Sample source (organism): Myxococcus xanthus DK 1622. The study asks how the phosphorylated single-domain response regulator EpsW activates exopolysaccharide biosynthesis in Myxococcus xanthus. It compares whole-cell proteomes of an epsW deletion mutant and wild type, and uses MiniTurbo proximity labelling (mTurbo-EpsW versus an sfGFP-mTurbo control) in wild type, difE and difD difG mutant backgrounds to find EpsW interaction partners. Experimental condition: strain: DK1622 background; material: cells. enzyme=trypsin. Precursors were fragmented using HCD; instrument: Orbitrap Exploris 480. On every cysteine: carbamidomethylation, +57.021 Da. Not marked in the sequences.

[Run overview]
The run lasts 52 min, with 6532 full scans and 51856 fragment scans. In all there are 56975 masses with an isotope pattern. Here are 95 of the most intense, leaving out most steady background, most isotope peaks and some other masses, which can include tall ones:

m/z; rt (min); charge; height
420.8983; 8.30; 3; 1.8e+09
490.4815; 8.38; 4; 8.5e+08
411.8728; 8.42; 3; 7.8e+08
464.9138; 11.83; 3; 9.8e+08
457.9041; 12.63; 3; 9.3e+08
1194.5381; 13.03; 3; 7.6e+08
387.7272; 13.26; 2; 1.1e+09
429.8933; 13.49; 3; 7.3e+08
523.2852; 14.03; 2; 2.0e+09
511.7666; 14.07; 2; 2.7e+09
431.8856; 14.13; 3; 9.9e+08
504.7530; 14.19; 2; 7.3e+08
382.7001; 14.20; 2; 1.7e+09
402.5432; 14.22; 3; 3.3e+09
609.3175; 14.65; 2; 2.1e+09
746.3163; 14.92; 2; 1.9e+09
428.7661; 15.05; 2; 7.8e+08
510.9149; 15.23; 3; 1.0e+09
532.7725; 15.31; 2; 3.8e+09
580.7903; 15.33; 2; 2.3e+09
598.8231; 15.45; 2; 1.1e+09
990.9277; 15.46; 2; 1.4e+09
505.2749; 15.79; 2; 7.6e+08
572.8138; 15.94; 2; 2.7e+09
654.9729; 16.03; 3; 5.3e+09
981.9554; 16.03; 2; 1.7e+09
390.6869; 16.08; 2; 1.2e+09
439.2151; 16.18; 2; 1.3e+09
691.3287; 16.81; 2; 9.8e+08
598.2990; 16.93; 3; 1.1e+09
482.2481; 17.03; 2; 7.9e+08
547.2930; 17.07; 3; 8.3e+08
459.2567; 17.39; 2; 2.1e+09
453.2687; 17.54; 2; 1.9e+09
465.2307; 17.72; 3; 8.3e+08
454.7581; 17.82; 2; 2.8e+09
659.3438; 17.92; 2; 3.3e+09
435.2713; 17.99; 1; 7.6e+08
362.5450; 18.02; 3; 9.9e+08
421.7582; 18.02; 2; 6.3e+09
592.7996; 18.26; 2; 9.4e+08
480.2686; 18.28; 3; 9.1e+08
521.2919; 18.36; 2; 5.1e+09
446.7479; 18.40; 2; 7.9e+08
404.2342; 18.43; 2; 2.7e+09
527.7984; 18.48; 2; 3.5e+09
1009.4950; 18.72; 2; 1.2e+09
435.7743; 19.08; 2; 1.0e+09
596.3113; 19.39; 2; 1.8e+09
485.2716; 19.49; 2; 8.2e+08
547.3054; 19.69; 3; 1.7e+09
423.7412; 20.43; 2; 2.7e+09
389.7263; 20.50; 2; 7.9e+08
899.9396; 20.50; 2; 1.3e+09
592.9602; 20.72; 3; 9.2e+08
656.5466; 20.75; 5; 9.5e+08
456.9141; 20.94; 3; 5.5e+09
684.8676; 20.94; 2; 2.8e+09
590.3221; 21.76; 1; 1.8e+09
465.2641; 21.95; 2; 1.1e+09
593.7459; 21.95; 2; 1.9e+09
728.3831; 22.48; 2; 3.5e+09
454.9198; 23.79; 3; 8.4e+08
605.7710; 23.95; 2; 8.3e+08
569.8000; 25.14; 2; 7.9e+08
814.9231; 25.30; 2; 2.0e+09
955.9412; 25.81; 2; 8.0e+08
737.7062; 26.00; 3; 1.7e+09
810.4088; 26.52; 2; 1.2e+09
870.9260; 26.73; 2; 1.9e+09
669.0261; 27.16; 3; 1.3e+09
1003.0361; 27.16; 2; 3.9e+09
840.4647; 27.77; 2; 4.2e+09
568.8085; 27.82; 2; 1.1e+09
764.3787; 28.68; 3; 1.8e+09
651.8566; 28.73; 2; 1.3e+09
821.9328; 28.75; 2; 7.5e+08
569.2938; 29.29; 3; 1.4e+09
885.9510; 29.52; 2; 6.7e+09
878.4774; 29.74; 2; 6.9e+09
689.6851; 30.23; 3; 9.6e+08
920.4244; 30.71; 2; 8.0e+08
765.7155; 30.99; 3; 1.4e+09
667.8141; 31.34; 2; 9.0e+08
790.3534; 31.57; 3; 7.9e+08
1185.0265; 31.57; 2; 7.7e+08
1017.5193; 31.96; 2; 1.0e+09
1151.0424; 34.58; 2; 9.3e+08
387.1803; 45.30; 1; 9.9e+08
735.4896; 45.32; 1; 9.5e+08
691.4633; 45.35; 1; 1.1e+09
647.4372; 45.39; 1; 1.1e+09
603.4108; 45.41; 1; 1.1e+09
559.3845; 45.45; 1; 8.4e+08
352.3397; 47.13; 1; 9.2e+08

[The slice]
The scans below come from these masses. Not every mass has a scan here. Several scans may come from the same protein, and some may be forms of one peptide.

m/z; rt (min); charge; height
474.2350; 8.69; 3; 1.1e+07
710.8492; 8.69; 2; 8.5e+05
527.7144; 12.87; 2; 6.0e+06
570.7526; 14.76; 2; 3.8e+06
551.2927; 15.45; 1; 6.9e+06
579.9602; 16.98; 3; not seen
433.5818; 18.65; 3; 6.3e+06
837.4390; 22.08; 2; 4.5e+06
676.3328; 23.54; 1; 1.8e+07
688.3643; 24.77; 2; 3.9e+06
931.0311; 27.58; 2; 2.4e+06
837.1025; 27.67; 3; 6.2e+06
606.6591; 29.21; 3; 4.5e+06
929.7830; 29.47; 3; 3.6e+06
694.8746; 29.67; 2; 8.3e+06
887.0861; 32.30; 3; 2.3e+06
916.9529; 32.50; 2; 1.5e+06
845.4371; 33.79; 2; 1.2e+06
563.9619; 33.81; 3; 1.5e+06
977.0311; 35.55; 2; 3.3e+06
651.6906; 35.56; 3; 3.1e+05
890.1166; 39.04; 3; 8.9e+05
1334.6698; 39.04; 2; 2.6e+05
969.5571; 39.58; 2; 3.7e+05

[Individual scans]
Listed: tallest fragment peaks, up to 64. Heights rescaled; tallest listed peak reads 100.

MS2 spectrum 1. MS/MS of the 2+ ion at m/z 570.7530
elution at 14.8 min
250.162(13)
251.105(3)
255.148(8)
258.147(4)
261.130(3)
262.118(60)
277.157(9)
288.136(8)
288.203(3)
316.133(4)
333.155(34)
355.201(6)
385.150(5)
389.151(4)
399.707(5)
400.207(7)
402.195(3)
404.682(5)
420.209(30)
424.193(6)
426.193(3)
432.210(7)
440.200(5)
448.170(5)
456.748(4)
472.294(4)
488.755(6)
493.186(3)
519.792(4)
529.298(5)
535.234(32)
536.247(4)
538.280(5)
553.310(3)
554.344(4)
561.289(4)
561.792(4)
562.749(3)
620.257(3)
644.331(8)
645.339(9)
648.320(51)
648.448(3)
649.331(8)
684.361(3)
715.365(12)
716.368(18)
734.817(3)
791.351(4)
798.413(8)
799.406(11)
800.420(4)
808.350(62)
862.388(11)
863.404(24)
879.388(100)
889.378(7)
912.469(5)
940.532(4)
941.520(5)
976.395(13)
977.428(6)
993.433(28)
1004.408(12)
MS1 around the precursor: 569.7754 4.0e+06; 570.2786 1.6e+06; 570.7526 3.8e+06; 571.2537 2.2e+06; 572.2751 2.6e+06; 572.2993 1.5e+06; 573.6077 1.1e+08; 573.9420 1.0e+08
Proposed sequence: FNACLDSGEK - 0.99
Protein: Lipoprotein (MXAN_4966, Q1D2K1)
Annotated peaks: 879.388 = y8, 808.350 = y7, 262.118 = b2, 648.320 = y6, 333.155 = b3, 535.234 = y5, 420.209 = y4, 993.433 = y9, 440.200 = y8++, 404.682 = y7++, 316.133 = b3-NH3, 258.147 = y2-H2O, 389.151 = CLD internal, 493.186 = b4, 402.195 = y4-H2O

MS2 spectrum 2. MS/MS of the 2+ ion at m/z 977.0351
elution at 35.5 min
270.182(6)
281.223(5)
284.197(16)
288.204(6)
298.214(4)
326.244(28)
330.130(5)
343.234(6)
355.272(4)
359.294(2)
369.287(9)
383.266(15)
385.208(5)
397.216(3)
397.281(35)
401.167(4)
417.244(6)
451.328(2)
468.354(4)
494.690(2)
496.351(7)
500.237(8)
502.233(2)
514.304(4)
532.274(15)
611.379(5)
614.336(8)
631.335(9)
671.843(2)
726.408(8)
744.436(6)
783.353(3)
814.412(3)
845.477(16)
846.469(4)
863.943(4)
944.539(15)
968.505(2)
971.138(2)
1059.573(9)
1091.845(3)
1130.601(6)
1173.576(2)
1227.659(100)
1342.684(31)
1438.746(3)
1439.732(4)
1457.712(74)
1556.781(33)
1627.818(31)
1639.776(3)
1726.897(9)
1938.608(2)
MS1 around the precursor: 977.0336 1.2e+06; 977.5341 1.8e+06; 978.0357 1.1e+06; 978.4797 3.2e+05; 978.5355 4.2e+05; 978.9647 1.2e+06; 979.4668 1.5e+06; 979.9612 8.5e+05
Proposed sequence: ILVAVDDPADVTLVDELR - 0.99
Protein: General secretion pathway protein E, N-terminal domain protein (MXAN_4666, Q1D3E1)
Annotated peaks: 1227.659 = y11, 1457.712 = y13, 397.281 = b4, 1556.781 = y14, 1342.684 = y12, 1627.818 = y15, 326.244 = b3, 845.477 = y7, 284.197 = LVA internal, 944.539 = y8, 532.274 = y4, 383.266 = LVAV internal, 1726.897 = y16, 631.335 = y5, 1059.573 = y9, 369.287 = a4, 614.336 = y11++, 726.408 = b7, 496.351 = b5, 744.436 = y6, 270.182 = VAV internal, 417.244 = y3, 288.204 = y2, 1130.601 = y10, 385.208 = VAVD internal, 611.379 = b6, 330.130 = VDD internal, 863.943 = y16++, 468.354 = a5, 401.167 = AVDD internal, 814.412 = y15++, 968.505 = precursor-NH3++, 671.843 = y12++

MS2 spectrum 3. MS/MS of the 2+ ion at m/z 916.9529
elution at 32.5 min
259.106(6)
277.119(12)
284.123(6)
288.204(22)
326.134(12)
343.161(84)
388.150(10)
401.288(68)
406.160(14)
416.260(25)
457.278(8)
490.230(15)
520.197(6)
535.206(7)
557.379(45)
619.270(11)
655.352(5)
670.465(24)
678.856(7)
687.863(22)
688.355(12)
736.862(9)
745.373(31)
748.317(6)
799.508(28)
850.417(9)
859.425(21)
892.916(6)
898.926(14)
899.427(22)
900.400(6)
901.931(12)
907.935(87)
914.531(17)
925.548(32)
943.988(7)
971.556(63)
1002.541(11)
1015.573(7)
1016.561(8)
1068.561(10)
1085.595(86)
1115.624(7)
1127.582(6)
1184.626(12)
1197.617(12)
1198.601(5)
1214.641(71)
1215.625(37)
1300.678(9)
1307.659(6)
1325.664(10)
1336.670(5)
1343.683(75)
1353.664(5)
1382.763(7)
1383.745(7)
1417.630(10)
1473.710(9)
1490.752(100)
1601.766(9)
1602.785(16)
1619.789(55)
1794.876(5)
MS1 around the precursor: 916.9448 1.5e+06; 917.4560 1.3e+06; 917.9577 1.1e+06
Proposed sequence: no peptide assigned

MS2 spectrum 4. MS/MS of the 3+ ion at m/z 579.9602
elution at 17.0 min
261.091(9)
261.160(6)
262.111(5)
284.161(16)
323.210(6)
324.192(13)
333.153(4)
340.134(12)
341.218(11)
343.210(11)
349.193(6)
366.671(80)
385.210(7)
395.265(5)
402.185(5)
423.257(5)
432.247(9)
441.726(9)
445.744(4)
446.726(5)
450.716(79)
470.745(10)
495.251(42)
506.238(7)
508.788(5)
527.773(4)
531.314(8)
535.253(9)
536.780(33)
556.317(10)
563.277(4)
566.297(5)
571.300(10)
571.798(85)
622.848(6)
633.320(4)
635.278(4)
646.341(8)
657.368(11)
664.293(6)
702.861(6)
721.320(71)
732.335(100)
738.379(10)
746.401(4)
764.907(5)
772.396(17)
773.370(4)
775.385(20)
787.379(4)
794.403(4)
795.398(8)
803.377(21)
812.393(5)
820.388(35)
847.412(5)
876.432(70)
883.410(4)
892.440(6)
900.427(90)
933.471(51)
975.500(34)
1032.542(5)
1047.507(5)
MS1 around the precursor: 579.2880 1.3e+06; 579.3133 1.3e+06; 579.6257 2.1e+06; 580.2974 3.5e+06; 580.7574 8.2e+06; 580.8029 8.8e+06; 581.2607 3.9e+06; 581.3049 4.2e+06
Proposed sequence: FNACLDSGEKGAIVQK with an M+1 precursor - 0.70
Protein: Lipoprotein (MXAN_4966, Q1D2K1), if the peptide is right
Annotated peaks: 738.379 = y14++, 795.398 = y15++, 702.861 = y13++, 622.848 = y12++, 508.788 = y10++, 566.297 = y11++, 787.379 = b15-NH3++, 333.153 = b3

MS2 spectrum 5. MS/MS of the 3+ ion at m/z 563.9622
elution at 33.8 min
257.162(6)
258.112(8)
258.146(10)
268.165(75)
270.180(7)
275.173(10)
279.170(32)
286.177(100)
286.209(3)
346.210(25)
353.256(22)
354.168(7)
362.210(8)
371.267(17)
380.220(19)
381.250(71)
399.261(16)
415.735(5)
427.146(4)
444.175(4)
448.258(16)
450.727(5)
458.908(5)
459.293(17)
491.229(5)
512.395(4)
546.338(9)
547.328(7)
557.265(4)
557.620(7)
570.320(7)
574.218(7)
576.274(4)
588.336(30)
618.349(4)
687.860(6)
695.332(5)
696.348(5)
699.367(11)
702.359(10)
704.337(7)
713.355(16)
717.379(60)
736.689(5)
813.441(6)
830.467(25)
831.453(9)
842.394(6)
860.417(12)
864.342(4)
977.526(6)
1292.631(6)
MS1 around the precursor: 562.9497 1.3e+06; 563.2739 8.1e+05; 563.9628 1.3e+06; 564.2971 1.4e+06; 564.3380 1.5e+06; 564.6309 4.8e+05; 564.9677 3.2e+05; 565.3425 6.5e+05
Proposed sequence: GVIQEGEFLEELAQK - 0.99
Protein: General secretion pathway protein E, N-terminal domain protein (MXAN_4666, Q1D3E1)
Annotated peaks: 717.379 = y6, 588.336 = y5, 346.210 = y3, 830.467 = y7, 459.293 = y4, 713.355 = b7, 860.417 = b8, 699.367 = y6-H2O, 275.173 = y2, 258.146 = y2-NH3, 570.320 = y5-H2O, 270.180 = b3, 842.394 = b8-H2O, 977.526 = y8, 1292.631 = y11, 813.441 = y7-NH3, 257.162 = y2-H2O, 415.735 = y7++, 695.332 = b7-H2O, 444.175 = QEGE internal

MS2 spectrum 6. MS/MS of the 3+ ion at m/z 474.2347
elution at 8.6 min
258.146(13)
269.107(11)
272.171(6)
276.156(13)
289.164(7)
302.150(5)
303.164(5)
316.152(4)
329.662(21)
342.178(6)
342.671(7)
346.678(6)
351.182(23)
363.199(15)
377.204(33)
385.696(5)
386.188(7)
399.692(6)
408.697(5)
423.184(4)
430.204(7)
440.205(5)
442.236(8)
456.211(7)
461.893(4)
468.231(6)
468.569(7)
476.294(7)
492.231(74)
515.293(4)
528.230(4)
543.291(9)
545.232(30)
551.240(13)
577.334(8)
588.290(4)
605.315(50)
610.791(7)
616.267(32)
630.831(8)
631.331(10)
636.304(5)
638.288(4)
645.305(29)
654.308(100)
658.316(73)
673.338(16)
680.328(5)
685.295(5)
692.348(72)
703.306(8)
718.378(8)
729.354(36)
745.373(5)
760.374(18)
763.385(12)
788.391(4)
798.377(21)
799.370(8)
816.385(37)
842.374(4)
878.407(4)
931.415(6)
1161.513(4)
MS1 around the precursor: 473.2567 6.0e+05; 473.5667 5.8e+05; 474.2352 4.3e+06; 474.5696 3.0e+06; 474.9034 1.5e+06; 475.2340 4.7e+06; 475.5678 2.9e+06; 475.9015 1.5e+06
Proposed sequence: ISRGEDASLDTEK - 0.99
Protein: General secretion pathway protein E, N-terminal domain protein (MXAN_4666, Q1D3E1)
Annotated peaks: 654.308 = y12++, 492.231 = y4, 658.316 = b6, 692.348 = y6, 605.315 = y5, 816.385 = b8, 729.354 = b7, 377.204 = y3, 645.305 = y12-H2O++, 798.377 = b8-H2O, 329.662 = b6++, 258.146 = y2-H2O, 276.156 = y2, 763.385 = y7, 543.291 = b5, 430.204 = SRGE internal, 610.791 = y11++, 468.569 = precursor-H2O+++ isotope, 468.231 = precursor-H2O+++, 399.692 = b8-H2O++, 346.678 = y6++, 303.164 = y5++, 408.697 = b8++, 745.373 = y7-H2O, 878.407 = y8, 515.293 = a5, 316.152 = SLD internal, 788.391 = a8, 588.290 = y5-NH3

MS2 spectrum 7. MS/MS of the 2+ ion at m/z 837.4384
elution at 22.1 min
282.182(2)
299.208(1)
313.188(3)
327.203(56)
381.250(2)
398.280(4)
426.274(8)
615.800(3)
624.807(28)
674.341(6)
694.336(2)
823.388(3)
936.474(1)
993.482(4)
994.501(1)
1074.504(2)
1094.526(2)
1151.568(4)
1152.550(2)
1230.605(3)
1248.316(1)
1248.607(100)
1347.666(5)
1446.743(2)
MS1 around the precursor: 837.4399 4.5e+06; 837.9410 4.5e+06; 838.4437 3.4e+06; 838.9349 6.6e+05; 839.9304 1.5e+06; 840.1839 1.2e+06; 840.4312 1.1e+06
Proposed sequence: INVVPGTGIETTTTDR - 0.99
Protein: Type 4 pilus biogenesis operon protein (MXAN_0360, Q1DFD9)
Annotated peaks: 1248.607 = y12, 327.203 = b3, 624.807 = y12++, 426.274 = b4, 674.341 = y13++, 1347.666 = y13, 993.482 = y9, 1151.568 = y11, 313.188 = NVV internal, 823.388 = y7, 615.800 = y12-H2O++, 1230.605 = y12-H2O, 694.336 = y6, 1446.743 = y14, 1094.526 = y10, 299.208 = a3, 936.474 = y8

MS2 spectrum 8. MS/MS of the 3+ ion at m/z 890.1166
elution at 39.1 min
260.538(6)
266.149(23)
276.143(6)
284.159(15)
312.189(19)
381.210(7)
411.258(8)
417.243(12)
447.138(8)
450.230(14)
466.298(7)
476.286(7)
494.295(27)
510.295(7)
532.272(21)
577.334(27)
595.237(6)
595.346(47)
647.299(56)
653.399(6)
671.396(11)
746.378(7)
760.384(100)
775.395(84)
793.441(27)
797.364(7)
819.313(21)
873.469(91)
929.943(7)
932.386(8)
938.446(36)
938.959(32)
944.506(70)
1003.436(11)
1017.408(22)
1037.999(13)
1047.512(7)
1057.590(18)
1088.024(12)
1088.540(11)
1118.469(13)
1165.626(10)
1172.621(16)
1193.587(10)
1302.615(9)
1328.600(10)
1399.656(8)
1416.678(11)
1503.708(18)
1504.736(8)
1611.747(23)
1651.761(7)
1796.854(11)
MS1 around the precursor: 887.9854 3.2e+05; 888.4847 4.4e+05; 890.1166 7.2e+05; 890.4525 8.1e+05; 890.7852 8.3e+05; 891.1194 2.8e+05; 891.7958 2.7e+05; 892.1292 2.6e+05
Proposed sequence: PSVPLTPTPQFSDEDLAILDDIER - 0.99
Protein: General secretion pathway protein E, N-terminal domain protein (MXAN_4666, Q1D3E1)
Annotated peaks: 760.384 = y6, 873.469 = y7, 944.506 = y8, 647.299 = y5, 595.346 = b6, 938.446 = y16++, 793.441 = b8, 577.334 = b6-H2O, 494.295 = b5, 1611.747 = b15, 266.149 = b3-H2O, 532.272 = y4, 312.189 = PLT internal, 1503.708 = y13, 1057.590 = y9, 1172.621 = y10, 284.159 = b3, 417.243 = y3, 1088.024 = y19++, 1416.678 = y12, 1165.626 = b11, 447.138 = SDED internal, 1399.656 = y12-NH3, 411.258 = VPLT internal, 381.210 = b4, 466.298 = a5, 476.286 = b5-H2O, 929.943 = y16-NH3++

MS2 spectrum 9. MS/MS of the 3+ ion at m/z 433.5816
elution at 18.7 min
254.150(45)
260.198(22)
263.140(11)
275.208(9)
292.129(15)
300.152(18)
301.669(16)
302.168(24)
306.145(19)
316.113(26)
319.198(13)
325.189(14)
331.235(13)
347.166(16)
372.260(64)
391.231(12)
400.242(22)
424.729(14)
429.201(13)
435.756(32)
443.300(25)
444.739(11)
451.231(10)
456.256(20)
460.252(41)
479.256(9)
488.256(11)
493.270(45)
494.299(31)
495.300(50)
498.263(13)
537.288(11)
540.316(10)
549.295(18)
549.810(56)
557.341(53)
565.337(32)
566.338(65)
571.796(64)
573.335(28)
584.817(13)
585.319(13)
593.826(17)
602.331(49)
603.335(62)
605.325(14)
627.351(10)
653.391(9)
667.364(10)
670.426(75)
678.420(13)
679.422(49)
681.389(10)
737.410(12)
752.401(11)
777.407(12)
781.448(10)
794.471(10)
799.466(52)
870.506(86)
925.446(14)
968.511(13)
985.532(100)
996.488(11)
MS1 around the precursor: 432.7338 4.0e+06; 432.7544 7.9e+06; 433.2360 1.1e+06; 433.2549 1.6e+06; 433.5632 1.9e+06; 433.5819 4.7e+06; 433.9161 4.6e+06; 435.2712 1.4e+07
Proposed sequence: SIIDAELNAPKK - 0.99
Protein: Lipoprotein (MXAN_4966, Q1D2K1)
Annotated peaks: 985.532 = y9, 870.506 = y8, 670.426 = y6, 372.260 = y3, 549.810 = y10++, 557.341 = y5, 799.466 = y7, 493.270 = y9++, 435.756 = y8++, 316.113 = DAE internal, 443.300 = y4, 400.242 = y7++, 968.511 = y9-NH3, 429.201 = IDAE internal, 391.231 = y7-H2O++, 540.316 = y5-NH3, 275.208 = y2
Probable second peptide in the scan: ANIAYALK, 2+, precursor 432.25. Ions: 260.198 = y2, 331.235 = y3, 494.299 = y4, 565.337 = y5, 678.420 = y6

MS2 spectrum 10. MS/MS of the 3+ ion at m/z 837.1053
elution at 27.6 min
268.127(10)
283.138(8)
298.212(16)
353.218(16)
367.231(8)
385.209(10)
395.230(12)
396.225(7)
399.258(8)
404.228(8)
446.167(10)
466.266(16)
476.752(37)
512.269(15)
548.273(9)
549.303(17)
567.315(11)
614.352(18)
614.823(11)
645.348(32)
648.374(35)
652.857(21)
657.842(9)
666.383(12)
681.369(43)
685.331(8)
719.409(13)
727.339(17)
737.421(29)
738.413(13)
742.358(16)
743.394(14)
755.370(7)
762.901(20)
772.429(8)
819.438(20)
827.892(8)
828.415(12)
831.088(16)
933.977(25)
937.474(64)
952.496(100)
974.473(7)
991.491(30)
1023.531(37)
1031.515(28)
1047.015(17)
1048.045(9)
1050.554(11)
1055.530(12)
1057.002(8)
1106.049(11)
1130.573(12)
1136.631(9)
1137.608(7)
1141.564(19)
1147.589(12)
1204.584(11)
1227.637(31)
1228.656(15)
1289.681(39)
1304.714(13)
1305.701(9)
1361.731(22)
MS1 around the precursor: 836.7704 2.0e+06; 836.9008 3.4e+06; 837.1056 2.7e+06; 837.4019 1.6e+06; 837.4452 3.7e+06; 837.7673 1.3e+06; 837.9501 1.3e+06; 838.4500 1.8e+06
Proposed sequence: no reliable match

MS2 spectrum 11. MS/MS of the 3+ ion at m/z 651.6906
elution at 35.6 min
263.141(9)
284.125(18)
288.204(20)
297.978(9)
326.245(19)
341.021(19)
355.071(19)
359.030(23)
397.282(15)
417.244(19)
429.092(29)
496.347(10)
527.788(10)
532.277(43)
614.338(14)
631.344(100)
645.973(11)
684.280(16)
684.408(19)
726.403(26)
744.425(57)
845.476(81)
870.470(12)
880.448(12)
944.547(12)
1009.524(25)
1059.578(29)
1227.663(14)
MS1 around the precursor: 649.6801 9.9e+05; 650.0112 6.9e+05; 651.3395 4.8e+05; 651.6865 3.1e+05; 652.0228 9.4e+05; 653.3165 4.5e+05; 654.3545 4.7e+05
Same neutral mass as scan 2, in a different charge state and at about the same time. Recurring here: that scan's y4, y5, y6, y7, y8, y9, y11 and y11++.
Proposed sequence: ILVAVDDPADVTLVDELR - 0.99
Protein: General secretion pathway protein E, N-terminal domain protein (MXAN_4666, Q1D3E1)
Annotated peaks: 631.344 = y5, 845.476 = y7, 744.425 = y6, 532.277 = y4, 1059.578 = y9, 726.403 = b7, 1009.524 = b10, 288.204 = y2, 417.244 = y3, 326.245 = b3, 284.125 = DPA internal, 397.282 = b4, 614.338 = y11++, 1227.663 = y11, 944.547 = y8, 496.347 = b5

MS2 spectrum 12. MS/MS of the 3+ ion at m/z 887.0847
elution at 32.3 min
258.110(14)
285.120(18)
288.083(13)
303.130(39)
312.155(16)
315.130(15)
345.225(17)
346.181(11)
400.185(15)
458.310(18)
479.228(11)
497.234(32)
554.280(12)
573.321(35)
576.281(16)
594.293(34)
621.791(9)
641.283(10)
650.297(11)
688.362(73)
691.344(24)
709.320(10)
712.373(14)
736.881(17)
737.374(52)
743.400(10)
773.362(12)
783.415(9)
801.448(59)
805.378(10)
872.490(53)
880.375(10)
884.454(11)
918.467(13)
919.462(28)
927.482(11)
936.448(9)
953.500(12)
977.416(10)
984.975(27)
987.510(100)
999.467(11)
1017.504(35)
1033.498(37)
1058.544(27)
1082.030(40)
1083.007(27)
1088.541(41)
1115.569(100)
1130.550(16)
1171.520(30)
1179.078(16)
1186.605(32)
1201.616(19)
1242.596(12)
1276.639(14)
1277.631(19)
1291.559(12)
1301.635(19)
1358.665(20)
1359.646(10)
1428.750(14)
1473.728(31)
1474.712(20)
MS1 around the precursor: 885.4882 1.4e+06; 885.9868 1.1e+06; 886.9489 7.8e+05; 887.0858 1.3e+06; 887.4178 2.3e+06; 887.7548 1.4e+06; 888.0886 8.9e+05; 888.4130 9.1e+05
Proposed sequence: GSASPPPPPPEATDGDAGADALDDLLGR - 0.99
Protein: General secretion pathway protein E, N-terminal domain protein (MXAN_4666, Q1D3E1)
Annotated peaks: 1115.569 = y11, 987.510 = y9, 688.362 = y6, 801.448 = y7, 872.490 = y8, 1082.030 = y22++, 303.130 = b4, 1033.498 = y21++, 594.293 = b7, 497.234 = b6, 1186.605 = y12, 984.975 = y20++, 1058.544 = y10, 691.344 = b8, 1358.665 = y14, 1301.635 = y13, 458.310 = y4, 285.120 = b4-H2O, 345.225 = y3, 576.281 = b7-H2O, 1130.550 = y23++, 1179.078 = y24++, 315.130 = DAGA internal, 400.185 = b5, 258.110 = ADA internal, 288.083 = DGD internal, 479.228 = b6-H2O, 936.448 = y19++

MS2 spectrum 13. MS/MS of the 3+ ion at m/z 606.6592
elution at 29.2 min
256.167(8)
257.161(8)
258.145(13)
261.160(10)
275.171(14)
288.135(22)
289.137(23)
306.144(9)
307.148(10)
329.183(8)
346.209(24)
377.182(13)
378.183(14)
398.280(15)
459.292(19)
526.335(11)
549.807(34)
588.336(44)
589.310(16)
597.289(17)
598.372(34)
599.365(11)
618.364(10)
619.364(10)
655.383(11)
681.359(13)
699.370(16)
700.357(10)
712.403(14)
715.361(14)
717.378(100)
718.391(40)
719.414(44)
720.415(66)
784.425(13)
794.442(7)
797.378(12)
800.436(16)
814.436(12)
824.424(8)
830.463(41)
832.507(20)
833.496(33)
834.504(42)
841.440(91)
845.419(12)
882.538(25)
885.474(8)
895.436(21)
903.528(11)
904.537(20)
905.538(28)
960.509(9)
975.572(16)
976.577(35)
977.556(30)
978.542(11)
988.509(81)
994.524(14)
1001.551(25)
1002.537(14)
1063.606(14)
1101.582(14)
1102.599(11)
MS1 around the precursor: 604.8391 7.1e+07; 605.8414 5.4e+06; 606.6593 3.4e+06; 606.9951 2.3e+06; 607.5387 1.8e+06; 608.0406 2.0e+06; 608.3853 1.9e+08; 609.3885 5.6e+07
Relative to scan 5, this peptide measures about 128.09 Da heavier. The peaks in common include that scan's y2, y3, y4, y5, y6 and y7. Moved by the same mass: that scan's b3 to 398.280 (b4 here), b7 to 841.440 (b8 here), b8 to 988.509 (b9 here).
Proposed sequence: KGVIQEGEFLEELAQK - 0.99
Protein: General secretion pathway protein E, N-terminal domain protein (MXAN_4666, Q1D3E1)
Annotated peaks: 717.378 = y6, 841.440 = b8, 988.509 = b9, 588.336 = y5, 830.463 = y7, 346.209 = y3, 459.292 = y4, 699.370 = y6-H2O, 398.280 = b4, 712.403 = b7, 275.171 = y2, 258.145 = y2-NH3, 526.335 = b5, 655.383 = b6, 700.357 = y6-NH3, 960.509 = y8-NH3, 257.161 = y2-H2O, 329.183 = y3-NH3

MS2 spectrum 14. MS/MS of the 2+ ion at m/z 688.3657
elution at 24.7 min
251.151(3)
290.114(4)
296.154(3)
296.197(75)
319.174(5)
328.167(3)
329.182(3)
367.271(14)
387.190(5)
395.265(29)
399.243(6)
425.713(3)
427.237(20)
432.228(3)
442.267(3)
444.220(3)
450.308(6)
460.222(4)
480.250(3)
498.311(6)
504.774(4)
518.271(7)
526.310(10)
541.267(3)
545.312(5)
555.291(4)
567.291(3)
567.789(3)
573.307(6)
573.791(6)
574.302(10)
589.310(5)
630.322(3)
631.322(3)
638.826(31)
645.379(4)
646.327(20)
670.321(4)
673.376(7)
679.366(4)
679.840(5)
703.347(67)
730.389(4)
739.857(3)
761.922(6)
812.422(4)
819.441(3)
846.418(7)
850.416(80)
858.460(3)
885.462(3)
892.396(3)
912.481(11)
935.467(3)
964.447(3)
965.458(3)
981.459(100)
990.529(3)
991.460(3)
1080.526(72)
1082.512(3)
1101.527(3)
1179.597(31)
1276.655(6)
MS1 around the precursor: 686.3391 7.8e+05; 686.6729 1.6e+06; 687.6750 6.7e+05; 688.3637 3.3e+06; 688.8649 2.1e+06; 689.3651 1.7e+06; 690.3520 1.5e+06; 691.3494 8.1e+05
Proposed sequence: VPVVMFGGAAQGSR - 0.90
Protein: General secretion pathway protein E, N-terminal domain protein (MXAN_4666, Q1D3E1)
Annotated peaks: 981.459 = y10, 850.416 = y9, 296.197 = b3, 1080.526 = y11, 703.347 = y8, 1179.597 = y12, 638.826 = y13++, 395.265 = b4, 427.237 = PVVM internal, 646.327 = y7, 367.271 = a4, 526.310 = b5, 518.271 = y5, 673.376 = b6, 1276.655 = y13, 498.311 = a5, 589.310 = y6, 319.174 = y3, 679.840 = precursor-NH3++, 645.379 = a6, 730.389 = b7, 679.366 = precursor-H2O++, 630.322 = y13-NH3++, 425.713 = y9++, 858.460 = b9, 964.447 = y10-NH3

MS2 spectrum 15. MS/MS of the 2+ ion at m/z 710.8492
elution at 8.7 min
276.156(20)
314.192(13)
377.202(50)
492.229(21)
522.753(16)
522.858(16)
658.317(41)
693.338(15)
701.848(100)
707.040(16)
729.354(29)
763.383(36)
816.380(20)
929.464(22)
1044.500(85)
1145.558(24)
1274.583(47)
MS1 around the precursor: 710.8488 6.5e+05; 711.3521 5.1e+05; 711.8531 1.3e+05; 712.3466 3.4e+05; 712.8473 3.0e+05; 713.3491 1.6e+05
The same neutral mass as scan 6, in a different charge state and at about the same time. The peaks in common include that scan's b6, b7, b8, y2, y3, y4 and y7.
Proposed sequence: ISRGEDASLDTEK - 0.99
Protein: General secretion pathway protein E, N-terminal domain protein (MXAN_4666, Q1D3E1)
Annotated peaks: 701.848 = precursor-H2O++, 1044.500 = b10, 377.202 = y3, 1274.583 = b12, 658.317 = b6, 763.383 = y7, 729.354 = b7, 1145.558 = b11, 929.464 = b9, 492.229 = y4, 816.380 = b8, 276.156 = y2, 522.753 = b10++

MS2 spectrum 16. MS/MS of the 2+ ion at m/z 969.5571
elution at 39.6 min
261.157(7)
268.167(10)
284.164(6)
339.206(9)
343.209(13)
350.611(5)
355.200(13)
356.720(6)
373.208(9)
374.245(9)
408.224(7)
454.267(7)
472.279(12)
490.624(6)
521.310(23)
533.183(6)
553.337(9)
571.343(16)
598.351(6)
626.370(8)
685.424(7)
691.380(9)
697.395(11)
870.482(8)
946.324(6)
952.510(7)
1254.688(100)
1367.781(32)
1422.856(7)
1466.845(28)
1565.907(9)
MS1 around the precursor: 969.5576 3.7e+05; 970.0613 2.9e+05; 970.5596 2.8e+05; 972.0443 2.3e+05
Proposed sequence: SLTAVVLPTWELVSVPAR - 0.90
Protein: Ser/Thr protein phosphatase family protein (MXAN_1509, Q1DC62)
Annotated peaks: 1254.688 = y11, 1367.781 = y12, 1466.845 = y13, 571.343 = b6, 355.200 = b4-H2O, 343.209 = y3, 472.279 = b5, 268.167 = VPA internal, 1565.907 = y14, 373.208 = b4, 553.337 = b6-H2O, 454.267 = b5-H2O, 284.164 = b3-H2O

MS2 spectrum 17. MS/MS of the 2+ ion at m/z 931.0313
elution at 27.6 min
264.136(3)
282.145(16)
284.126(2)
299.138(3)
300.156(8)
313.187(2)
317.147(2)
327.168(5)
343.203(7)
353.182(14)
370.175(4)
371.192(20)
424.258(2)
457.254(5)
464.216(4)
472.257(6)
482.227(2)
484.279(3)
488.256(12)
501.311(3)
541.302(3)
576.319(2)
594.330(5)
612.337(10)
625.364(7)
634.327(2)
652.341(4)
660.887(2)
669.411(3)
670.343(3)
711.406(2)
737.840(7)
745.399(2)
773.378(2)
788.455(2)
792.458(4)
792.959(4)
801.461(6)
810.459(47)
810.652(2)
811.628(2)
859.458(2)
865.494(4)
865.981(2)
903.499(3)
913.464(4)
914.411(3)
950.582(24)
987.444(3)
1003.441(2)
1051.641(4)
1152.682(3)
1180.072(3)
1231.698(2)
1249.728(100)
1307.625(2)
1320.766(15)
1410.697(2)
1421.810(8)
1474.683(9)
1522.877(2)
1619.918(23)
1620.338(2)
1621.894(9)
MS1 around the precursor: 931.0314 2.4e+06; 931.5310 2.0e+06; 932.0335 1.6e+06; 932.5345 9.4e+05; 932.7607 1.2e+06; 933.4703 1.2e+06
Proposed sequence: LQPTTAPTTPALLVNPAR - 0.99
Protein: Type 4 pilus biogenesis operon protein (MXAN_0360, Q1DFD9)
Annotated peaks: 1249.728 = y12, 810.459 = y16++, 950.582 = y9, 1619.918 = y16, 371.192 = PTTA internal, 282.145 = PTT-H2O internal, 1320.766 = y13, 612.337 = b6, 300.156 = PTT internal, 1421.810 = y14, 343.203 = y3, 625.364 = y12++, 801.461 = y16-H2O++, 594.330 = b6-H2O, 327.168 = QPT internal, 457.254 = y4, 1051.641 = y10, 865.494 = y17-H2O++, 1152.682 = y11, 669.411 = y6, 541.302 = b5, 1522.877 = y15, 865.981 = y17-NH3++, 1231.698 = y12-H2O, 424.258 = LVNP internal, 711.406 = y14++, 660.887 = y13++

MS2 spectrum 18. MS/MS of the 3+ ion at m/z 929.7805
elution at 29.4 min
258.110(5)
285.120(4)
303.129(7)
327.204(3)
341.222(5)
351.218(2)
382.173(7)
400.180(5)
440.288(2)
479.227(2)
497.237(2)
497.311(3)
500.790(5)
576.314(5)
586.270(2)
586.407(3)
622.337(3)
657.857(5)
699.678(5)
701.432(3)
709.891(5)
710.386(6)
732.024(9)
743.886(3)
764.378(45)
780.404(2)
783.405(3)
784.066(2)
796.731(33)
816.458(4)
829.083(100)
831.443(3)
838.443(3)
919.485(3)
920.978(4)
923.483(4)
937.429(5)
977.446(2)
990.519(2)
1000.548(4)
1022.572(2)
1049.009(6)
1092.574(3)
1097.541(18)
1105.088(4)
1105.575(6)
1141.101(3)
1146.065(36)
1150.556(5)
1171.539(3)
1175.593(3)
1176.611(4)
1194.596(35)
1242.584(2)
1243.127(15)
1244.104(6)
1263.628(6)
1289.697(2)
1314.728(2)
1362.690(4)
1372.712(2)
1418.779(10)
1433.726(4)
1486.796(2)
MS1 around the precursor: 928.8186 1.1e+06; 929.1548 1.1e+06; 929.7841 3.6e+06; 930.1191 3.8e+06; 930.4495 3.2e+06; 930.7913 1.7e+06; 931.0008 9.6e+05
Against scan 12, the neutral mass is about 128.09 Da heavier. Shared peaks include scan 12's b4, b5 and b6. Shifted by that mass, divided by the ion's charge: scan 12's y4 to 586.407 (y5 here), y6 to 816.458 (y7 here), y20++ to 1049.009 (y21++ here), y21++ to 1097.541 (y22++ here), y22++ to 1146.065 (y23++ here).
Proposed sequence: GSASPPPPPPEATDGDAGADALDDLLGRK - 0.90
Protein: General secretion pathway protein E, N-terminal domain protein (MXAN_4666, Q1D3E1)
Annotated peaks: 1146.065 = y23++, 1194.596 = y24++, 1097.541 = y22++, 1243.127 = y25++, 303.129 = b4, 382.173 = b5-H2O, 1049.009 = y21++, 400.180 = b5, 258.110 = ADA internal, 500.790 = y9++, 657.857 = y13++, 285.120 = b4-H2O, 816.458 = y7, 701.432 = y6, 586.407 = y5, 743.886 = y15++, 622.337 = y12++, 497.237 = b6, 479.227 = b6-H2O, 351.218 = y6++
Probable second peptide in the scan: LVGGVAVINVGAATETEMK, 2+, precursor 930.00. Ions: 327.204 = b4, 497.311 = b6, 937.429 = y9, 1263.628 = y12, 1362.690 = y13, 1433.726 = y14

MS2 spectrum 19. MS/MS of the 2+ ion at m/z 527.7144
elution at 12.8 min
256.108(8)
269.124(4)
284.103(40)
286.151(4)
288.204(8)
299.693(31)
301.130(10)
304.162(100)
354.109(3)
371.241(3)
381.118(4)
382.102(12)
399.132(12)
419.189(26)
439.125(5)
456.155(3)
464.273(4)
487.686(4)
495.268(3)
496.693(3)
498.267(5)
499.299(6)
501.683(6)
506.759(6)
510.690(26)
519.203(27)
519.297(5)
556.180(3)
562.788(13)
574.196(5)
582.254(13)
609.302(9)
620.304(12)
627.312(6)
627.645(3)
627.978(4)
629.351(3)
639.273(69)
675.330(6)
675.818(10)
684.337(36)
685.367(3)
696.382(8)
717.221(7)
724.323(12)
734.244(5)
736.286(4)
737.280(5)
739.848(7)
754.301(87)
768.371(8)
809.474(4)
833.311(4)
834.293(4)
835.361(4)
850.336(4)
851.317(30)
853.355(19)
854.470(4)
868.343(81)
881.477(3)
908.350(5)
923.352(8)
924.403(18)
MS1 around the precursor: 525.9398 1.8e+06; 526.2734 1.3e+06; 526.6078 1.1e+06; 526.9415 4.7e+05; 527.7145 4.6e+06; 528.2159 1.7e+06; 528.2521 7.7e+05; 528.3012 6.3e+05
Proposed sequence: not identified

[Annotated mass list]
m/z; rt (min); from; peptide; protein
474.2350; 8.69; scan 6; ISRGEDASLDTEK; General secretion pathway protein E, N-terminal domain protein (Q1D3E1)
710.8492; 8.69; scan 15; ISRGEDASLDTEK; General secretion pathway protein E, N-terminal domain protein (Q1D3E1)
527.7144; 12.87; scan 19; unlabelled; -
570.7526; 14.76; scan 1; FNACLDSGEK; Lipoprotein (Q1D2K1)
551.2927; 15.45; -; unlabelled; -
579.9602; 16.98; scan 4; FNACLDSGEKGAIVQK with an M+1 precursor (uncertain); Lipoprotein (Q1D2K1), if the peptide is right
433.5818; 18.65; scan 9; SIIDAELNAPKK; Lipoprotein (Q1D2K1)
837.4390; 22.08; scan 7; INVVPGTGIETTTTDR; Type 4 pilus biogenesis operon protein (Q1DFD9)
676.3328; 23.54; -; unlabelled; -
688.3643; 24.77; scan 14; VPVVMFGGAAQGSR; General secretion pathway protein E, N-terminal domain protein (Q1D3E1)
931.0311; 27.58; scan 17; LQPTTAPTTPALLVNPAR; Type 4 pilus biogenesis operon protein (Q1DFD9)
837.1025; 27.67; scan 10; unlabelled; -
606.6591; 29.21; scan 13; KGVIQEGEFLEELAQK; General secretion pathway protein E, N-terminal domain protein (Q1D3E1)
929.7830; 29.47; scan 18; GSASPPPPPPEATDGDAGADALDDLLGRK; General secretion pathway protein E, N-terminal domain protein (Q1D3E1)
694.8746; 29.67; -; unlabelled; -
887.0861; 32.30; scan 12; GSASPPPPPPEATDGDAGADALDDLLGR; General secretion pathway protein E, N-terminal domain protein (Q1D3E1)
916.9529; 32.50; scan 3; unlabelled; -
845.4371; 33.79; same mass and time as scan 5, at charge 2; GVIQEGEFLEELAQK; General secretion pathway protein E, N-terminal domain protein (Q1D3E1)
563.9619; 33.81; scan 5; GVIQEGEFLEELAQK; General secretion pathway protein E, N-terminal domain protein (Q1D3E1)
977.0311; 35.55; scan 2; ILVAVDDPADVTLVDELR; General secretion pathway protein E, N-terminal domain protein (Q1D3E1)
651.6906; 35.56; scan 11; ILVAVDDPADVTLVDELR; General secretion pathway protein E, N-terminal domain protein (Q1D3E1)
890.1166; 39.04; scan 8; PSVPLTPTPQFSDEDLAILDDIER; General secretion pathway protein E, N-terminal domain protein (Q1D3E1)
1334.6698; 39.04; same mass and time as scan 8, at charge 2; PSVPLTPTPQFSDEDLAILDDIER; General secretion pathway protein E, N-terminal domain protein (Q1D3E1)
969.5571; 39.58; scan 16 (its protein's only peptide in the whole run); SLTAVVLPTWELVSVPAR; Ser/Thr protein phosphatase family protein (Q1DC62) (rests on one peptide)

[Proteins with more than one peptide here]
- Scans 1 and 9: 2 peptides of Lipoprotein (MXAN_4966, Q1D2K1). These scans cover residues 301-310 and 350-361 of its 361 residues. Scan 4 may belong here too.
- Scans 2, 5, 6, 8, 11, 12, 13, 14, 15 and 18: 8 peptides of General secretion pathway protein E, N-terminal domain protein (MXAN_4666, Q1D3E1). These scans cover residues 101-118, 202-230, 256-306 and 323-338 of its 338 residues.
- Scans 7 and 17: 2 peptides of Type 4 pilus biogenesis operon protein (MXAN_0360, Q1DFD9). These scans cover residues 170-187 and 205-220 of its 408 residues.